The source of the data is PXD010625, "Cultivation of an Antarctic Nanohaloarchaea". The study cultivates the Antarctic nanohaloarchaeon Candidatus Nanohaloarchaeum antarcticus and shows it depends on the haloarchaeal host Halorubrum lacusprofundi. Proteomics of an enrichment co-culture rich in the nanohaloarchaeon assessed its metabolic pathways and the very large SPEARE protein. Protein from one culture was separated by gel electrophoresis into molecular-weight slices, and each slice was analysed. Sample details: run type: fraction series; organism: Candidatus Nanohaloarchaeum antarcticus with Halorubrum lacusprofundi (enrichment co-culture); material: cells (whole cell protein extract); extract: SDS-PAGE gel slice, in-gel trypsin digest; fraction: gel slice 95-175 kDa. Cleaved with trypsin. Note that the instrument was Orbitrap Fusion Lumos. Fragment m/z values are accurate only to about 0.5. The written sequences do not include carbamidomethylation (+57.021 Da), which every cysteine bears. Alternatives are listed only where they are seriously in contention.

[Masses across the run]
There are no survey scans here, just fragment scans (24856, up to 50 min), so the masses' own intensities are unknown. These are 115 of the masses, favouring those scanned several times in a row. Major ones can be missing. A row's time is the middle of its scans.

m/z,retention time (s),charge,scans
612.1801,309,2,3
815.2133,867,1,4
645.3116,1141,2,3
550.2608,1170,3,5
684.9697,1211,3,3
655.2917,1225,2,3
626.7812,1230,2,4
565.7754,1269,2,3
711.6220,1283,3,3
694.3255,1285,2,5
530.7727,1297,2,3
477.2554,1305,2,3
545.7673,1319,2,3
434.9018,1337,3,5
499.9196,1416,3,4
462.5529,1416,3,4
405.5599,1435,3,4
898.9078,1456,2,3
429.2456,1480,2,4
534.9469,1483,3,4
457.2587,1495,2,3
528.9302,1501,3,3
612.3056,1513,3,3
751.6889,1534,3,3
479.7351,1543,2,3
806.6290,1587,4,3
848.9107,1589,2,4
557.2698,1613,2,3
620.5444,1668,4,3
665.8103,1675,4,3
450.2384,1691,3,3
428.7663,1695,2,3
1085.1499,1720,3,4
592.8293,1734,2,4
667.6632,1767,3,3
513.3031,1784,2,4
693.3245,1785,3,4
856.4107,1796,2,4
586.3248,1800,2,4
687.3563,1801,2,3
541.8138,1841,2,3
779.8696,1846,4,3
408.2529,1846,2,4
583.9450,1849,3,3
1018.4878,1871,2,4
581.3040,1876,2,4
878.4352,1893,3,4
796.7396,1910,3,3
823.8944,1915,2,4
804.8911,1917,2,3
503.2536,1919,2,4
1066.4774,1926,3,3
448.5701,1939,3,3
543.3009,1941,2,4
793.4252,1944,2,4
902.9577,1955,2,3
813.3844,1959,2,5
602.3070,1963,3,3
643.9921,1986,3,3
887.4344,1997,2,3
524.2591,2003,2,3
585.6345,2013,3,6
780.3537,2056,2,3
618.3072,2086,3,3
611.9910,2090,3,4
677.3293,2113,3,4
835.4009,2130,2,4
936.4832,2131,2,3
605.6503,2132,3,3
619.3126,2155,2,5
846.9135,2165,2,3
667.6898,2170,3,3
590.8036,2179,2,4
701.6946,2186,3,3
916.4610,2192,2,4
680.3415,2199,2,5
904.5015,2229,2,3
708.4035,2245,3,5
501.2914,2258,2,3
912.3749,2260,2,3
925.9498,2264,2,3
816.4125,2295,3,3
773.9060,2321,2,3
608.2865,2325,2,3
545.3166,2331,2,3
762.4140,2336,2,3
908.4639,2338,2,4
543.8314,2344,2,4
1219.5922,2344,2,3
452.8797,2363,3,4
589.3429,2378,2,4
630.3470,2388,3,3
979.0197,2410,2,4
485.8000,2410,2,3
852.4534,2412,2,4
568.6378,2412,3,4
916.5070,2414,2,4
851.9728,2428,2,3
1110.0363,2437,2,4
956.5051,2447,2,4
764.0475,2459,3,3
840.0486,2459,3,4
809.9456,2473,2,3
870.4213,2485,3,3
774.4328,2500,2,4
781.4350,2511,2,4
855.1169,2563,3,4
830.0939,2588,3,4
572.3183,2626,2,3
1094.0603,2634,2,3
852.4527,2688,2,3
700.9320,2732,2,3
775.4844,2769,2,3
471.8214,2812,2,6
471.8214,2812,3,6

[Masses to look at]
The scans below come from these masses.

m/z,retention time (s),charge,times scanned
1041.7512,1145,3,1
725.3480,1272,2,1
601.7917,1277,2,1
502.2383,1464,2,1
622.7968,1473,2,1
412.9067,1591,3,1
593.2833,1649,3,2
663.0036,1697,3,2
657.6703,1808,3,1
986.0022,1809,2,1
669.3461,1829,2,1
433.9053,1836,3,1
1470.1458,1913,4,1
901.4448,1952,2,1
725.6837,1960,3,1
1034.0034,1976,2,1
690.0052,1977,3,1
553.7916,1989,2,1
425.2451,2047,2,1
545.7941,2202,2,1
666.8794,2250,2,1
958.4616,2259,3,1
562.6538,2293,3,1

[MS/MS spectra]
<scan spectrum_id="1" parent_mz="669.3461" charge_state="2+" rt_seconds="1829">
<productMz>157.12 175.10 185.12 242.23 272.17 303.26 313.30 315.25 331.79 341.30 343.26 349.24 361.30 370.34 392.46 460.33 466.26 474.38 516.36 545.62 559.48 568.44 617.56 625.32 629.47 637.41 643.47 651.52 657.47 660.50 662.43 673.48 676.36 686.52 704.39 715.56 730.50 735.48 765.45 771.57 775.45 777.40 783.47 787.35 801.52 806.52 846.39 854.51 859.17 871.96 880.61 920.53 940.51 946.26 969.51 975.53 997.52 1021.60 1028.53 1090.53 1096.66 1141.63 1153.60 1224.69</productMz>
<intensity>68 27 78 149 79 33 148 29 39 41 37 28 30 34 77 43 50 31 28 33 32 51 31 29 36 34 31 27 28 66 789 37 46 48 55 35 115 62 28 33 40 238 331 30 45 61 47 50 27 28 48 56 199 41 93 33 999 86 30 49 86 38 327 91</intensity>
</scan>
Sequences that fit:
- LAGVGYDPVYGAR, 99%
Fragment matches:
m/z 175.10: y1
m/z 303.26: y3
m/z 466.26: y4
m/z 662.43: y6
m/z 331.79: y6^2
m/z 777.40: y7
m/z 940.51: y8
m/z 997.52: y9
m/z 1096.66: y10
m/z 1153.60: y11
m/z 1224.69: y12
m/z 185.12: b2
m/z 242.23: b3
m/z 341.30: b4
m/z 676.36: b7
m/z 854.51: b9-18
m/z 313.30: a4
m/z 370.34: a5
m/z 660.50: precursor-18^2

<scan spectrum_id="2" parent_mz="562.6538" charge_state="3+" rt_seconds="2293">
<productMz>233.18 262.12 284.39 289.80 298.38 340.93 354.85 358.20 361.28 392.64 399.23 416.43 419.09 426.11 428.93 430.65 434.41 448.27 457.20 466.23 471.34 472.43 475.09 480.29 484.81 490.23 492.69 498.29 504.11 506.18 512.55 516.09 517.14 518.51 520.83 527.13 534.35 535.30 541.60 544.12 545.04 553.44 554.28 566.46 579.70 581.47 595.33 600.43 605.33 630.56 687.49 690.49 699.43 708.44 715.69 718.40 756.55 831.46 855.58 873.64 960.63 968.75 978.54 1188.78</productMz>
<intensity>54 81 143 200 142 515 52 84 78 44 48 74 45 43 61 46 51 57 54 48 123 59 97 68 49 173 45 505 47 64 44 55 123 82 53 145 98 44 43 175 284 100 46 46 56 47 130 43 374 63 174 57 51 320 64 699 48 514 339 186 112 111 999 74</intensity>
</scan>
Sequences that fit:
- VGVKNPLFLLDEVDK, 99%
Fragment matches:
m/z 262.12: y2
m/z 361.28: y3
m/z 490.23: y4
m/z 605.33: y5
m/z 718.40: y6
m/z 831.46: y7
m/z 416.43: y7^2
m/z 978.54: y8
m/z 1188.78: y10
m/z 498.29: b5
m/z 595.33: b6
m/z 298.38: b6^2
m/z 708.44: b7
m/z 354.85: b7^2
m/z 855.58: b8
m/z 968.75: b9
m/z 484.81: b9^2
m/z 541.60: b10^2
m/z 480.29: b5-18
m/z 690.49: b7-18

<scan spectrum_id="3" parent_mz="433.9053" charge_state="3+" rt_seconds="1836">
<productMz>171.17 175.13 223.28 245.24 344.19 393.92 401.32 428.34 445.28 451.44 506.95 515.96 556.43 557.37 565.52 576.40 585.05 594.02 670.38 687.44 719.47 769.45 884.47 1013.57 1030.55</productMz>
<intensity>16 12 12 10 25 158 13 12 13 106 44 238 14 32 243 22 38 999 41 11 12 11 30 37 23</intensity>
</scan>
Sequences that fit:
- LGVEDVLENRR, 99%
Fragment matches:
m/z 175.13: y1
m/z 445.28: y3
m/z 687.44: y5
m/z 393.92: y6^2
m/z 451.44: y7^2
m/z 1030.55: y8
m/z 515.96: y8^2
m/z 565.52: y9^2
m/z 594.02: y10^2
m/z 171.17: b2
m/z 557.37: y4-17
m/z 670.38: y5-17
m/z 884.47: y7-17
m/z 1013.57: y8-17
m/z 506.95: y8-18^2
m/z 585.05: y10-18^2

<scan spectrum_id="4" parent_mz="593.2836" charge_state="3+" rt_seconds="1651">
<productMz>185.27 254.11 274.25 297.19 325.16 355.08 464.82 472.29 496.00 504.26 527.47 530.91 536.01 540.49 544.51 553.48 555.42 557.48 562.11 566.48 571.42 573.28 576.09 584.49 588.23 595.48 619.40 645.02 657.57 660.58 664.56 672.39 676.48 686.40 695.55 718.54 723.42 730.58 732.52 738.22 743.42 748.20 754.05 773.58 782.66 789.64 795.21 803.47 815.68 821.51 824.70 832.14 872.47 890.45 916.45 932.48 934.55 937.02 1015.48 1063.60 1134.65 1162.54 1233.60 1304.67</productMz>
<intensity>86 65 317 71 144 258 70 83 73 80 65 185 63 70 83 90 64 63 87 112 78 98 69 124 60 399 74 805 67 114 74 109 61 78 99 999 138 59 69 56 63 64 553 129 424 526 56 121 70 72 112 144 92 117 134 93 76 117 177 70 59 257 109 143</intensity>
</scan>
Sequences that fit:
- EAAAFVEGREVDDDVR, 99%
Fragment matches:
m/z 274.25: y2
m/z 504.26: y4
m/z 619.40: y5
m/z 595.48: y10^2
m/z 645.02: y11^2
m/z 754.05: y13^2
m/z 789.64: y14^2
m/z 695.55: b13^2
m/z 325.16: b4-18
m/z 472.29: b5-18
m/z 530.91: y9^2 or b10^2

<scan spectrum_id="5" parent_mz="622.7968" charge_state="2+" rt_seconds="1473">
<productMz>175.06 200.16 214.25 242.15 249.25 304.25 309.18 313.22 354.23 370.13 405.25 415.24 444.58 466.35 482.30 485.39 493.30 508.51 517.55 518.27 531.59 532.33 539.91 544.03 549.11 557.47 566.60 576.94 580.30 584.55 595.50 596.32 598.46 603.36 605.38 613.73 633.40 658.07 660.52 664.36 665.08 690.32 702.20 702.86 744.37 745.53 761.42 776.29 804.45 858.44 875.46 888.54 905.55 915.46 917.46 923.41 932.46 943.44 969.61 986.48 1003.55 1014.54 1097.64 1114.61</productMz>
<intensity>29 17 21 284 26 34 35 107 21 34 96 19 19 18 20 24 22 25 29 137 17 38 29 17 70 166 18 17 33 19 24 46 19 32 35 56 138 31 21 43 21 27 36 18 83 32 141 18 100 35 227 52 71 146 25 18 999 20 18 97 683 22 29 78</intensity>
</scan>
Sequences that fit:
- (ac)-AQAGNQDLTER, 99%
Fragment matches:
m/z 175.06: y1
m/z 304.25: y2
m/z 405.25: y3
m/z 518.27: y4
m/z 633.40: y5
m/z 761.42: y6
m/z 875.46: y7
m/z 932.46: y8
m/z 1003.55: y9
m/z 242.15: b2
m/z 313.22: b3
m/z 370.13: b4
m/z 744.37: y6-17
m/z 858.44: y7-17
m/z 915.46: y8-17
m/z 986.48: y9-17
m/z 1114.61: y10-17
m/z 557.47: y10-18^2
m/z 923.41: b9-18
m/z 214.25: a2
m/z 745.53: y6-17 iso1

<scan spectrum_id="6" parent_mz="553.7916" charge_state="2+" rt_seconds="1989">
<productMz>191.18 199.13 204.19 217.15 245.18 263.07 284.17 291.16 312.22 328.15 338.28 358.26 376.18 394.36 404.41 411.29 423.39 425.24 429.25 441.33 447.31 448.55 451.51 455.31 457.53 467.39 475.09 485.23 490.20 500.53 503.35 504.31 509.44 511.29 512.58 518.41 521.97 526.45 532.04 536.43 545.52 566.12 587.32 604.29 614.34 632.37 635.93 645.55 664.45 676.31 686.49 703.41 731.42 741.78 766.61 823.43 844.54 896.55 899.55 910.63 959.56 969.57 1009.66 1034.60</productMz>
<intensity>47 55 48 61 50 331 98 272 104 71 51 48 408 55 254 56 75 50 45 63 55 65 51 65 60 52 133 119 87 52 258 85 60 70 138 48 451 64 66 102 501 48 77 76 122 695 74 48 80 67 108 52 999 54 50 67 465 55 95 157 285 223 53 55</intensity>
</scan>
Sequences that fit:
- M(ox)DLVEVISGK, 99%
Fragment matches:
m/z 204.19: y2
m/z 291.16: y3
m/z 404.41: y4
m/z 503.35: y5
m/z 632.37: y6
m/z 731.42: y7
m/z 844.54: y8
m/z 959.56: y9
m/z 263.07: b2
m/z 376.18: b3
m/z 475.09: b4
m/z 604.29: b5
m/z 703.41: b6
m/z 485.23: y5-18
m/z 614.34: y6-18
m/z 245.18: b2-18
m/z 447.31: a4
m/z 504.31: y5 iso1

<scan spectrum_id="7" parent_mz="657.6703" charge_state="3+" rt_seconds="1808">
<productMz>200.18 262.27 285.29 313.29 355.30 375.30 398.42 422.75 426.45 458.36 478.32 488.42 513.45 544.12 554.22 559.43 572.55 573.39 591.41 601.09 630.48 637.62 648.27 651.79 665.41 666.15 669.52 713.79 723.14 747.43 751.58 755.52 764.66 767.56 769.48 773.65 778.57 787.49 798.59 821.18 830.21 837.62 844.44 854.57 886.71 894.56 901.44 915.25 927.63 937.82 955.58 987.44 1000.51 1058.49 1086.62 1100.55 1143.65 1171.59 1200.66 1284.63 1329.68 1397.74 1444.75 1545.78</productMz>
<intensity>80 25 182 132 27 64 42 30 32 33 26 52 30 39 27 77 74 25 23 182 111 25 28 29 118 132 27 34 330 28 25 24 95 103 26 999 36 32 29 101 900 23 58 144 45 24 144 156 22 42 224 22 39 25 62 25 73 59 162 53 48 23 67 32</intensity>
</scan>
Sequences that fit:
- AAGIITDEGGMTSHAAIISR, 99%
Fragment matches:
m/z 262.27: y2
m/z 375.30: y3
m/z 488.42: y4
m/z 559.43: y5
m/z 630.48: y6
m/z 767.56: y7
m/z 854.57: y8
m/z 955.58: y9
m/z 478.32: y9^2
m/z 1086.62: y10
m/z 1143.65: y11
m/z 572.55: y11^2
m/z 1200.66: y12
m/z 601.09: y12^2
m/z 1329.68: y13
m/z 665.41: y13^2
m/z 1444.75: y14
m/z 723.14: y14^2
m/z 1545.78: y15
m/z 773.65: y15^2
m/z 830.21: y16^2
m/z 886.71: y17^2
m/z 915.25: y18^2
m/z 200.18: b3
m/z 313.29: b4
m/z 426.45: b5
m/z 837.62: y8-17
m/z 764.66: y15-18^2
m/z 821.18: y16-18^2
m/z 285.29: a4

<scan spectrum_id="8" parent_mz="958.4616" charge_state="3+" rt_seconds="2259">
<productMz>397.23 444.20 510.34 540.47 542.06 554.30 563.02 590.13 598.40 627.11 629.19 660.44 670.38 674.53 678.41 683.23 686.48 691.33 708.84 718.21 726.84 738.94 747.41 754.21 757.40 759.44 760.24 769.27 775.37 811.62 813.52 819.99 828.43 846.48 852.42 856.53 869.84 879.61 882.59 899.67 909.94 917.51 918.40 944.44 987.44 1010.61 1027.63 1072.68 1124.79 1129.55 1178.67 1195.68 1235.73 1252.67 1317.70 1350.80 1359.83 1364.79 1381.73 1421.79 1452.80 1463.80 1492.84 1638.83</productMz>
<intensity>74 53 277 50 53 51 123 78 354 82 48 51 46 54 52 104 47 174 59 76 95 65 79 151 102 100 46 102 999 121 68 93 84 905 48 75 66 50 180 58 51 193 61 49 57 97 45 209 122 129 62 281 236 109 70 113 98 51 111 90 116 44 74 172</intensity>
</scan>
Sequences that fit:
- IPNANPFQQNAGEAADYLLAPSEEASR, 99%
Fragment matches:
m/z 678.41: y6
m/z 775.37: y7
m/z 846.48: y8
m/z 1072.68: y10
m/z 1235.73: y11
m/z 1350.80: y12
m/z 1421.79: y13
m/z 1492.84: y14
m/z 811.62: y15^2
m/z 510.34: b5
m/z 882.59: b8
m/z 1010.61: b9
m/z 563.02: b10^2
m/z 1195.68: b11
m/z 598.40: b11^2
m/z 1252.67: b12
m/z 627.11: b12^2
m/z 1381.73: b13
m/z 691.33: b13^2
m/z 1452.80: b14
m/z 726.84: b14^2
m/z 1638.83: b16
m/z 819.99: b16^2
m/z 444.20: y4-18
m/z 660.44: y6-18
m/z 757.40: y7-18
m/z 828.43: y8-18
m/z 1178.67: b11-17
m/z 1364.79: b13-17

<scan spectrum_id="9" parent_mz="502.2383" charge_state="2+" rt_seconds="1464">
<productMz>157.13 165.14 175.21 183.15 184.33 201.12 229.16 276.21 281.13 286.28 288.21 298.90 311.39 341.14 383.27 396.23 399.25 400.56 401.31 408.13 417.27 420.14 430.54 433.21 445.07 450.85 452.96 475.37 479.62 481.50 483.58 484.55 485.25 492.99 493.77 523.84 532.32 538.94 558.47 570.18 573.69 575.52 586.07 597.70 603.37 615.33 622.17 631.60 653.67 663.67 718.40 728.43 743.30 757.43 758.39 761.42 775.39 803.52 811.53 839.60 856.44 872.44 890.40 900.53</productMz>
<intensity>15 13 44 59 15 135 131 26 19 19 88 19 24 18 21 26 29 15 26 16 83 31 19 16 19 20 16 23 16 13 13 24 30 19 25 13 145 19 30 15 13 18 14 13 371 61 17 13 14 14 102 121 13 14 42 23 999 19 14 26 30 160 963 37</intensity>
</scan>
Sequences that fit:
- LDGDADELR, 99%
Fragment matches:
m/z 175.21: y1
m/z 288.21: y2
m/z 417.27: y3
m/z 532.32: y4
m/z 603.37: y5
m/z 718.40: y6
m/z 775.39: y7
m/z 890.40: y8
m/z 229.16: b2
m/z 401.31: b4
m/z 399.25: y3-18
m/z 758.39: y7-17
m/z 872.44: y8-18
m/z 383.27: b4-18
m/z 201.12: a2

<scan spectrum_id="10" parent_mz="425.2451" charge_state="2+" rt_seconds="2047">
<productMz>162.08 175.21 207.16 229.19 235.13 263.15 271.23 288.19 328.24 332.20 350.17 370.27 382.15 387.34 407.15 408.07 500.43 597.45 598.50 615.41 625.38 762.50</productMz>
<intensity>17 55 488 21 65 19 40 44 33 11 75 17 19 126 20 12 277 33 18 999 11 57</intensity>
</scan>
Sequences that fit:
- SFDLVLR, 99%
Fragment matches:
m/z 175.21: y1
m/z 288.19: y2
m/z 387.34: y3
m/z 500.43: y4
m/z 615.41: y5
m/z 762.50: y6
m/z 235.13: b2
m/z 350.17: b3
m/z 271.23: y2-17
m/z 597.45: y5-18
m/z 332.20: b3-18
m/z 207.16: a2

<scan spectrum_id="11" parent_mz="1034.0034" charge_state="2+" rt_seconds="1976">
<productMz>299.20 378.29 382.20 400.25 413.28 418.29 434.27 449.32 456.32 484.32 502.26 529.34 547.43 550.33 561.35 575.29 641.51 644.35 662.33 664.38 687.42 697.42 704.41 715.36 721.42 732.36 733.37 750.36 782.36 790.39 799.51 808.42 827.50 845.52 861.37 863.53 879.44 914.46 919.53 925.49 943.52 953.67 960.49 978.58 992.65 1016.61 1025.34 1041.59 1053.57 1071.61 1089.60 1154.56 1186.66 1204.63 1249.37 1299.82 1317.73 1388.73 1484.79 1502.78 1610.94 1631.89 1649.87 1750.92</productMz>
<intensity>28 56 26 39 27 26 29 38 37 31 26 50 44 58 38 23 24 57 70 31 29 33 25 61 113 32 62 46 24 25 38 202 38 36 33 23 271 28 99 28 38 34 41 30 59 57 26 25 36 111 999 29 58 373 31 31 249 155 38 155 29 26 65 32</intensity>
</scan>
Sequences that fit:
- GTSATFNALDPIASGNTASGSK, 99%
Fragment matches:
m/z 378.29: y4
m/z 449.32: y5
m/z 550.33: y6
m/z 664.38: y7
m/z 721.42: y8
m/z 808.42: y9
m/z 879.44: y10
m/z 992.65: y11
m/z 1089.60: y12
m/z 1204.63: y13
m/z 1317.73: y14
m/z 1388.73: y15
m/z 1502.78: y16
m/z 1649.87: y17
m/z 1750.92: y18
m/z 418.29: b5
m/z 750.36: b8
m/z 863.53: b9
m/z 978.58: b10
m/z 704.41: y8-17
m/z 790.39: y9-18
m/z 861.37: y10-18
m/z 1071.61: y12-18
m/z 1186.66: y13-18
m/z 1299.82: y14-18
m/z 1484.79: y16-18
m/z 1631.89: y17-18
m/z 299.20: b4-18
m/z 400.25: b5-18
m/z 547.43: b6-18
m/z 662.33: b7-17
m/z 732.36: b8-18
m/z 733.37: b8-17
m/z 845.52: b9-18
m/z 960.49: b10-18

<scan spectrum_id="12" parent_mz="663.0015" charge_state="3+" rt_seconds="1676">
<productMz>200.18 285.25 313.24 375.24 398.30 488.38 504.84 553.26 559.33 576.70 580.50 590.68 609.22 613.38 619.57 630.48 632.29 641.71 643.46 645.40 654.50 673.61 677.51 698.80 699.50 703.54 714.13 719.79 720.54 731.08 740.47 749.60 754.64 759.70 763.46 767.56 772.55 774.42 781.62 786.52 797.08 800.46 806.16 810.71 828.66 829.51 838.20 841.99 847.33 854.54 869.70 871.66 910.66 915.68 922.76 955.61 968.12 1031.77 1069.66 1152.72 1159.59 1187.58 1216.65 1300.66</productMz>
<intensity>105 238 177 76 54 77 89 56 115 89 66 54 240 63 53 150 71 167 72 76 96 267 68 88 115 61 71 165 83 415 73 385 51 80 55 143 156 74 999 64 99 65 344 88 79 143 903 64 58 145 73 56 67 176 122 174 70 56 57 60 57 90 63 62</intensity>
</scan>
Against scan 7, the neutral mass is about 15.99 Da heavier. Recurring here: that scan's b4, y3, y4, y5, y6, y7, y8 and y9. Shifted by that mass, divided by the ion's charge: scan 7's y11 to 1159.59, y11^2 to 580.50, y12 to 1216.65, y12^2 to 609.22, y13^2 to 673.61.
Sequences that fit:
- AAGIITDEGGM(ox)TSHAAIISR, 99%
Fragment matches:
m/z 375.24: y3
m/z 488.38: y4
m/z 559.33: y5
m/z 630.48: y6
m/z 767.56: y7
m/z 854.54: y8
m/z 955.61: y9
m/z 1159.59: y11
m/z 580.50: y11^2
m/z 1216.65: y12
m/z 609.22: y12^2
m/z 673.61: y13^2
m/z 731.08: y14^2
m/z 781.62: y15^2
m/z 838.20: y16^2
m/z 200.18: b3
m/z 313.24: b4
m/z 613.38: y6-17
m/z 749.60: y7-18
m/z 772.55: y15-18^2
m/z 285.25: a4
m/z 398.30: a5
m/z 800.46: a9

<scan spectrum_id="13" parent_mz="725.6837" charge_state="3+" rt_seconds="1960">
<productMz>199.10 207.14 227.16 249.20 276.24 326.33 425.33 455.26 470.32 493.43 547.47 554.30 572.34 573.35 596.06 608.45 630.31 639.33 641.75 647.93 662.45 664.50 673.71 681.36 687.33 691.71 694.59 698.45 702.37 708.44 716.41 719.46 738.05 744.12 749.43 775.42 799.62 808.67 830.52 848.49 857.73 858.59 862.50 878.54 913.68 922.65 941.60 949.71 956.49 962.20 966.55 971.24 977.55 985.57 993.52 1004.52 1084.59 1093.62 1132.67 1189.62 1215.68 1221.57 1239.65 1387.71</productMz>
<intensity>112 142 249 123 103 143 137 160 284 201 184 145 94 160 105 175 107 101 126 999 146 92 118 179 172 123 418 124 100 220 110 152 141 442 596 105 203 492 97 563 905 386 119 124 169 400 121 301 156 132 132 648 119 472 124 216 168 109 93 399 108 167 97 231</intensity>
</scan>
Sequences that fit:
- AYPEVEVGDMVHVSGTVETR, 99%
Fragment matches:
m/z 276.24: y2
m/z 662.45: y6
m/z 749.43: y7
m/z 848.49: y8
m/z 985.57: y9
m/z 493.43: y9^2
m/z 1084.59: y10
m/z 1215.68: y11
m/z 608.45: y11^2
m/z 1387.71: y13
m/z 694.59: y13^2
m/z 744.12: y14^2
m/z 808.67: y15^2
m/z 857.73: y16^2
m/z 922.65: y17^2
m/z 971.24: y18^2
m/z 647.93: y18^3
m/z 702.37: y19^3
m/z 596.06: b11^2
m/z 664.50: b12^2
m/z 830.52: y8-18
m/z 799.62: y15-18^2
m/z 913.68: y17-18^2
m/z 962.20: y18-18^2
m/z 941.60: b18-18^2
m/z 207.14: a2

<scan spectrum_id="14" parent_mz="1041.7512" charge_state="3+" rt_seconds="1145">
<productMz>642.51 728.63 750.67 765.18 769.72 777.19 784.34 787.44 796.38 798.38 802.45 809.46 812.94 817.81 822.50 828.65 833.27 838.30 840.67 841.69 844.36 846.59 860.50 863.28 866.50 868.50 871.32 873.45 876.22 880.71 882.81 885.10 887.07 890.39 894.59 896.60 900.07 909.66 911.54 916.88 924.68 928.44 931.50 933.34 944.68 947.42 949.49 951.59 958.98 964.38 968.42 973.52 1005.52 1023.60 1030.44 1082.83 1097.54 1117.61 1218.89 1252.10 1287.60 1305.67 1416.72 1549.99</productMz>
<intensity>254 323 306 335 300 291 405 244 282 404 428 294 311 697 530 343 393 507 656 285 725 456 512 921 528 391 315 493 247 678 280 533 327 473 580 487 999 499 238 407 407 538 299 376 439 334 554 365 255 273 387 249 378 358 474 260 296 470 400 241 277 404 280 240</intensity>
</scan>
Sequences that fit:
- ETATNHEGTSSDGESADESTSGESDTHEQK, 90%
Fragment matches:
m/z 642.51: y5
m/z 844.36: y7
m/z 973.52: y8
m/z 1030.44: y9
m/z 1117.61: y10
m/z 1305.67: y12
m/z 947.42: y18^2
m/z 728.63: y21^3
m/z 1287.60: b13
m/z 1097.54: b11-18

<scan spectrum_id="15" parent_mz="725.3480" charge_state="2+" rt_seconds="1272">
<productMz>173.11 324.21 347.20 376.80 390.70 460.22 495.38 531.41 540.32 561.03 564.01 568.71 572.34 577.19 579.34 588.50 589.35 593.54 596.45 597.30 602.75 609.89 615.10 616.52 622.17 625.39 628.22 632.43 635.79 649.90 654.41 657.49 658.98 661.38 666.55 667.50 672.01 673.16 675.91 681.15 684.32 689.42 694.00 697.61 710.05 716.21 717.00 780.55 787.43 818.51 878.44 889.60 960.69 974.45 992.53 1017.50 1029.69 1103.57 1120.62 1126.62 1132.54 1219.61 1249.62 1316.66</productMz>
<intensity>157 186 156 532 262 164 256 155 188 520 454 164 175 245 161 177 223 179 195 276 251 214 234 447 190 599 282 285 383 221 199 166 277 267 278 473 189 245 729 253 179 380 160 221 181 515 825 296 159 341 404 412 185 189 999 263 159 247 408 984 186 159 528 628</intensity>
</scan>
Sequences that fit:
- VTEKNCEELAEK, 99%
Fragment matches:
m/z 347.20: y3
m/z 460.22: y4
m/z 589.35: y5
m/z 878.44: y7
m/z 992.53: y8
m/z 1120.62: y9
m/z 561.03: y9^2
m/z 1249.62: y10
m/z 625.39: y10^2
m/z 675.91: y11^2
m/z 572.34: b5
m/z 1103.57: b9
m/z 974.45: y8-18
m/z 173.11: a2
m/z 716.21: precursor-18^2

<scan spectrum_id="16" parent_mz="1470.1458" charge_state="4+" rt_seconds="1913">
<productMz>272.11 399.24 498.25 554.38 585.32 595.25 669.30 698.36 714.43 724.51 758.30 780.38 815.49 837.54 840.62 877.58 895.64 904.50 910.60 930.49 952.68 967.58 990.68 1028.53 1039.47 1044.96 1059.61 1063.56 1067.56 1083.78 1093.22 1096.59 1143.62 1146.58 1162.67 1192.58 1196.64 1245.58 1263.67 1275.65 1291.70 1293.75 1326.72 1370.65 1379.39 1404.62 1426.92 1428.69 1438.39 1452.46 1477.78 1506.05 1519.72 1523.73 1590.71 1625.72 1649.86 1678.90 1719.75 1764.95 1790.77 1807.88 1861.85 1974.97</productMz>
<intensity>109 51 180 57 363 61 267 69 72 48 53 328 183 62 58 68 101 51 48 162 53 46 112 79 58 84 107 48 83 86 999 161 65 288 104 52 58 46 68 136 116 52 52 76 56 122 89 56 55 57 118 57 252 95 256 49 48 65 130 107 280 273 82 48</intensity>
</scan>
Sequences that fit: no confident match

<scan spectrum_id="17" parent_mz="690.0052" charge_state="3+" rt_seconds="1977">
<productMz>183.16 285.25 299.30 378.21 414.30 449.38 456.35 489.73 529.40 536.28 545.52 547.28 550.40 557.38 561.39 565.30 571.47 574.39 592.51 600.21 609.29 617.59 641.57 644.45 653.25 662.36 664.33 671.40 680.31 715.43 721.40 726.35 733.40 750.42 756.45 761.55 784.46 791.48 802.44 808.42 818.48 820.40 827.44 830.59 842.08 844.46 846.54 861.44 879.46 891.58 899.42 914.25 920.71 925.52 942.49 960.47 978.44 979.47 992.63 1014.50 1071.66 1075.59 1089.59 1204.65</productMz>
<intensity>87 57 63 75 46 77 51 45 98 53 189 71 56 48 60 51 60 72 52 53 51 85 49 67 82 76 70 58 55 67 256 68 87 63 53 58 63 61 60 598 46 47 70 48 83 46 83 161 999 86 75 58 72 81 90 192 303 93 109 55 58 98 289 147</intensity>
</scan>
Sequences that fit:
- GTSATFNALDPIASGNTASGSK picked at isotope +1, 99%
Fragment matches:
m/z 378.21: y4
m/z 449.38: y5
m/z 550.40: y6
m/z 664.33: y7
m/z 721.40: y8
m/z 808.42: y9
m/z 879.46: y10
m/z 992.63: y11
m/z 1089.59: y12
m/z 545.52: y12^2
m/z 1204.65: y13
m/z 565.30: b6
m/z 750.42: b8
m/z 978.44: b10
m/z 1075.59: b11
m/z 791.48: y9-17
m/z 861.44: y10-18
m/z 547.28: b6-18
m/z 662.36: b7-17
m/z 733.40: b8-17
m/z 846.54: b9-17
m/z 960.47: b10-18
m/z 529.40: b11-18^2
m/z 979.47: b10 iso1

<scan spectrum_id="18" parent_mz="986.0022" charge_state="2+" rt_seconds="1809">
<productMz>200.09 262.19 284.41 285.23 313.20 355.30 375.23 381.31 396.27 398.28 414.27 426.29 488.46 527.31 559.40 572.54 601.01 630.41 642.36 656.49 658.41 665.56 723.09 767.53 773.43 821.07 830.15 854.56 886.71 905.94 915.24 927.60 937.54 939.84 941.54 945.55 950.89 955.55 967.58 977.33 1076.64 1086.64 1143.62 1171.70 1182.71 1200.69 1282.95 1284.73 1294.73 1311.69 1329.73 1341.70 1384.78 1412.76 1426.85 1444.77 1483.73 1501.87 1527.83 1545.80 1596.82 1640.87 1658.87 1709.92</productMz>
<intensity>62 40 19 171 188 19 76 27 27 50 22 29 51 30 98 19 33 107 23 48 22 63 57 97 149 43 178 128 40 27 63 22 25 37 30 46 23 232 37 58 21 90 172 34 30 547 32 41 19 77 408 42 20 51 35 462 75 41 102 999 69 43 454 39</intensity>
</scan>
Same neutral mass as scan 7, in a different charge state and at about the same time. Shared peaks include that scan's y13^2, y14, y14^2, y15, y15^2, y16^2, y17^2 and y18^2.
Sequences that fit:
- AAGIITDEGGMTSHAAIISR, 99%
Fragment matches:
m/z 262.19: y2
m/z 375.23: y3
m/z 488.46: y4
m/z 559.40: y5
m/z 630.41: y6
m/z 767.53: y7
m/z 854.56: y8
m/z 955.55: y9
m/z 1086.64: y10
m/z 1143.62: y11
m/z 1200.69: y12
m/z 601.01: y12^2
m/z 1329.73: y13
m/z 665.56: y13^2
m/z 1444.77: y14
m/z 723.09: y14^2
m/z 1545.80: y15
m/z 773.43: y15^2
m/z 1658.87: y16
m/z 830.15: y16^2
m/z 886.71: y17^2
m/z 915.24: y18^2
m/z 200.09: b3
m/z 313.20: b4
m/z 426.29: b5
m/z 527.31: b6
m/z 642.36: b7
m/z 1341.70: b14
m/z 1412.76: b15
m/z 1483.73: b16
m/z 1596.82: b17
m/z 1709.92: b18
m/z 937.54: y9-18
m/z 1182.71: y12-18
m/z 1311.69: y13-18
m/z 1426.85: y14-18
m/z 1527.83: y15-18
m/z 1640.87: y16-18
m/z 941.54: y19-18^2
m/z 285.23: a4
m/z 398.28: a5
m/z 1384.78: a15

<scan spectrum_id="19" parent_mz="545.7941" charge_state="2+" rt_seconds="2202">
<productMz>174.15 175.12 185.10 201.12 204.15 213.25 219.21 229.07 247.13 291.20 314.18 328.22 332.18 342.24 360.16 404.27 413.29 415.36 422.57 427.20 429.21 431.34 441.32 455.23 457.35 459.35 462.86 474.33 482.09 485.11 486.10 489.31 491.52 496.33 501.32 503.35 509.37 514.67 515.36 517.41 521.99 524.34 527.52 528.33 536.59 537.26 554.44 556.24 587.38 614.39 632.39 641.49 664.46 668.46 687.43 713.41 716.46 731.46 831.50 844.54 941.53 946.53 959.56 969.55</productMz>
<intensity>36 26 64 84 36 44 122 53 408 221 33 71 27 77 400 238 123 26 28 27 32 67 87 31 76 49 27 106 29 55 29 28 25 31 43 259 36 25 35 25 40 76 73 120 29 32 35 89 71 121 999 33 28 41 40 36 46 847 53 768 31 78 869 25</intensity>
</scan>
Relative to scan 6, this peptide measures about 16.00 Da lighter. Shared peaks include scan 6's y2, y3, y4, y5, y6, y7, y8 and y9. Shifted by that mass: scan 6's b2 to 247.13, b3 to 360.16, b4 to 459.35, b6 to 687.43.
Sequences that fit:
- MDLVEVISGK, 99%
Fragment matches:
m/z 204.15: y2
m/z 291.20: y3
m/z 404.27: y4
m/z 503.35: y5
m/z 632.39: y6
m/z 731.46: y7
m/z 844.54: y8
m/z 959.56: y9
m/z 247.13: b2
m/z 360.16: b3
m/z 459.35: b4
m/z 687.43: b6
m/z 614.39: y6-18
m/z 713.41: y7-18
m/z 941.53: y9-18
m/z 229.07: b2-18
m/z 342.24: b3-18
m/z 441.32: b4-18
m/z 219.21: a2
m/z 332.18: a3
m/z 431.34: a4

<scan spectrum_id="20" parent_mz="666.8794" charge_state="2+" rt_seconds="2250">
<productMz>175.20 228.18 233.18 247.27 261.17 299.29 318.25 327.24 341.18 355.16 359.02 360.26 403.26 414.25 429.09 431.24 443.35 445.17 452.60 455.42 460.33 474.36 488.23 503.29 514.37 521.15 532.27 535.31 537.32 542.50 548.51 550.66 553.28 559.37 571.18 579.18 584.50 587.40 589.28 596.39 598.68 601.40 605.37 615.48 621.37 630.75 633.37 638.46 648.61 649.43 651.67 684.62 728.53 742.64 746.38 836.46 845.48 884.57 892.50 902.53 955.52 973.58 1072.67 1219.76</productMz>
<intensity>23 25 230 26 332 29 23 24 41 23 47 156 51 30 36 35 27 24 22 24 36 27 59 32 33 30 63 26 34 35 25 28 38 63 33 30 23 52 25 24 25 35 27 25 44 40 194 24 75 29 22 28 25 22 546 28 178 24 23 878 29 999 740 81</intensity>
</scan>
Sequences that fit:
- LFVAGVLTEVER, 99%
Fragment matches:
m/z 175.20: y1
m/z 532.27: y4
m/z 633.37: y5
m/z 746.38: y6
m/z 845.48: y7
m/z 902.53: y8
m/z 973.58: y9
m/z 1072.67: y10
m/z 1219.76: y11
m/z 261.17: b2
m/z 360.26: b3
m/z 431.24: b4
m/z 488.23: b5
m/z 587.40: b6
m/z 514.37: y4-18
m/z 884.57: y8-18
m/z 955.52: y9-18
m/z 233.18: a2
m/z 460.33: a5
m/z 559.37: a6

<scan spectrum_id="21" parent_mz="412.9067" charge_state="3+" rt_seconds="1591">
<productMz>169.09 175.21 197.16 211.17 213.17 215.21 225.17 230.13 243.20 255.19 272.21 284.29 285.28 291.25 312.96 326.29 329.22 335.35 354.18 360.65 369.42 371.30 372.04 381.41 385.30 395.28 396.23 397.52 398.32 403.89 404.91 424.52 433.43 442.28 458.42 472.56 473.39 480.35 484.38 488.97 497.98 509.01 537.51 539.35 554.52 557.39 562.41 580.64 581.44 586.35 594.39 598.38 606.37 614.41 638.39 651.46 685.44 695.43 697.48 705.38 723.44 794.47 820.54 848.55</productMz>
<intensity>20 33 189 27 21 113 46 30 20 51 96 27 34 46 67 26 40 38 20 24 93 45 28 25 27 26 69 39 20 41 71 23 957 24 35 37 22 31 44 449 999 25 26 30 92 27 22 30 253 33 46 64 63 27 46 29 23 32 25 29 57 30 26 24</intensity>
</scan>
Sequences that fit:
- ELEGARPLVPR, 99%
Fragment matches:
m/z 175.21: y1
m/z 272.21: y2
m/z 371.30: y3
m/z 484.38: y4
m/z 581.44: y5
m/z 369.42: y6^2
m/z 433.43: y8^2
m/z 497.98: y9^2
m/z 554.52: y10^2
m/z 243.20: b2
m/z 488.97: y9-18^2
m/z 215.21: a2

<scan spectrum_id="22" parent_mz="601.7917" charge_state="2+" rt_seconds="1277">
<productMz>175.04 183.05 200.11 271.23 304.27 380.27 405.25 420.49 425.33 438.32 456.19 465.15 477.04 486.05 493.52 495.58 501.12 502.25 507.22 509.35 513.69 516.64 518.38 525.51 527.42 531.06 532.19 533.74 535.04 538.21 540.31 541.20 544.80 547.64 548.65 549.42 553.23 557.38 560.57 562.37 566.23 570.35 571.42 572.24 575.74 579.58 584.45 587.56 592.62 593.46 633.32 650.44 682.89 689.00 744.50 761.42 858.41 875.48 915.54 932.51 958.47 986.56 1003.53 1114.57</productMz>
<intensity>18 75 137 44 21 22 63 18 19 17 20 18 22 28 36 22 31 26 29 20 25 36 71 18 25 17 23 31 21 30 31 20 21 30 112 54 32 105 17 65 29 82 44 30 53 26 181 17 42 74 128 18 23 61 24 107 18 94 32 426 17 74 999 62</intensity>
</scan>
Compared with scan 5, the neutral mass is about 42.01 Da lighter. Recurring here: that scan's y2, y3, y4, y5, y6, y7, y8 and y9. Shifted by that mass: scan 5's b2 to 200.11, b3 to 271.23.
Sequences that fit:
- AQAGNQDLTER, 99%
Fragment matches:
m/z 304.27: y2
m/z 405.25: y3
m/z 518.38: y4
m/z 633.32: y5
m/z 761.42: y6
m/z 875.48: y7
m/z 932.51: y8
m/z 1003.53: y9
m/z 200.11: b2
m/z 271.23: b3
m/z 570.35: b6
m/z 744.50: y6-17
m/z 915.54: y8-17
m/z 986.56: y9-17
m/z 1114.57: y10-17
m/z 557.38: y10-18^2
m/z 183.05: b2-17
m/z 553.23: b6-17

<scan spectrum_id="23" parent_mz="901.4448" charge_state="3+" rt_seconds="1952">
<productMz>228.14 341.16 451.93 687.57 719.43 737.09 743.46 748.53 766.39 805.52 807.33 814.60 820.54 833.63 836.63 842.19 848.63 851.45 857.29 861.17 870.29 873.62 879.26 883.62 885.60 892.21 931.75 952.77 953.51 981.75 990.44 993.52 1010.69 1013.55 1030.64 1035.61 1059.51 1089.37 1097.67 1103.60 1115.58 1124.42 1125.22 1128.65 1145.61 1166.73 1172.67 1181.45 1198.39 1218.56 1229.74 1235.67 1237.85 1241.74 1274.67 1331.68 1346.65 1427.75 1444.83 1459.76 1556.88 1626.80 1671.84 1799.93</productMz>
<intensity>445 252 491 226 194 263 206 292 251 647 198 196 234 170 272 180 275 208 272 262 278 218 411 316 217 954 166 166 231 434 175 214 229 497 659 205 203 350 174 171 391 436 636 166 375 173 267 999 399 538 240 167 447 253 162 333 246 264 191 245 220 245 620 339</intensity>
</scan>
Sequences that fit:
- LNIIEVDRGSGSWEDQPGGTNSLTR picked at isotope +1, 99%
Fragment matches:
m/z 748.53: y7
m/z 805.52: y8
m/z 451.93: y9^2
m/z 1030.64: y10
m/z 1145.61: y11
m/z 1274.67: y12
m/z 1124.42: y21^2
m/z 1181.45: y22^2
m/z 1237.85: y23^2
m/z 228.14: b2
m/z 341.16: b3
m/z 1097.67: b10
m/z 1241.74: b12
m/z 1427.75: b13
m/z 1556.88: b14
m/z 1671.84: b15
m/z 836.63: b15^2
m/z 1799.93: b16
m/z 885.60: y9-17
m/z 1013.55: y10-17
m/z 1128.65: y11-17
m/z 1115.58: y21-18^2
m/z 993.52: b9-17
m/z 1010.69: y19^2 or b9

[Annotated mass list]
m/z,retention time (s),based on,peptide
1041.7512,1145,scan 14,ETATNHEGTSSDGESADESTSGESDTHEQK
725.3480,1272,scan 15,VTEKNCEELAEK
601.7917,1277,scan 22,AQAGNQDLTER
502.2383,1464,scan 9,LDGDADELR
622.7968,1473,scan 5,(ac)-AQAGNQDLTER
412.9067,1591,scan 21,ELEGARPLVPR
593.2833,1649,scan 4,EAAAFVEGREVDDDVR
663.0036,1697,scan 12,AAGIITDEGGM(ox)TSHAAIISR
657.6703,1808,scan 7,AAGIITDEGGMTSHAAIISR
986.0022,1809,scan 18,AAGIITDEGGMTSHAAIISR
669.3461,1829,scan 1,LAGVGYDPVYGAR
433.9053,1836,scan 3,LGVEDVLENRR
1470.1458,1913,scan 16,unknown
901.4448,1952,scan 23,LNIIEVDRGSGSWEDQPGGTNSLTR picked at isotope +1
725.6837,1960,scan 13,AYPEVEVGDMVHVSGTVETR
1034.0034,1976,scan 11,GTSATFNALDPIASGNTASGSK
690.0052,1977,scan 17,GTSATFNALDPIASGNTASGSK picked at isotope +1
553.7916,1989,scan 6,M(ox)DLVEVISGK
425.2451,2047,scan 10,SFDLVLR
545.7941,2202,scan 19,MDLVEVISGK
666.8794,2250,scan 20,LFVAGVLTEVER
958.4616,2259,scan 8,IPNANPFQQNAGEAADYLLAPSEEASR
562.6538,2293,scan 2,VGVKNPLFLLDEVDK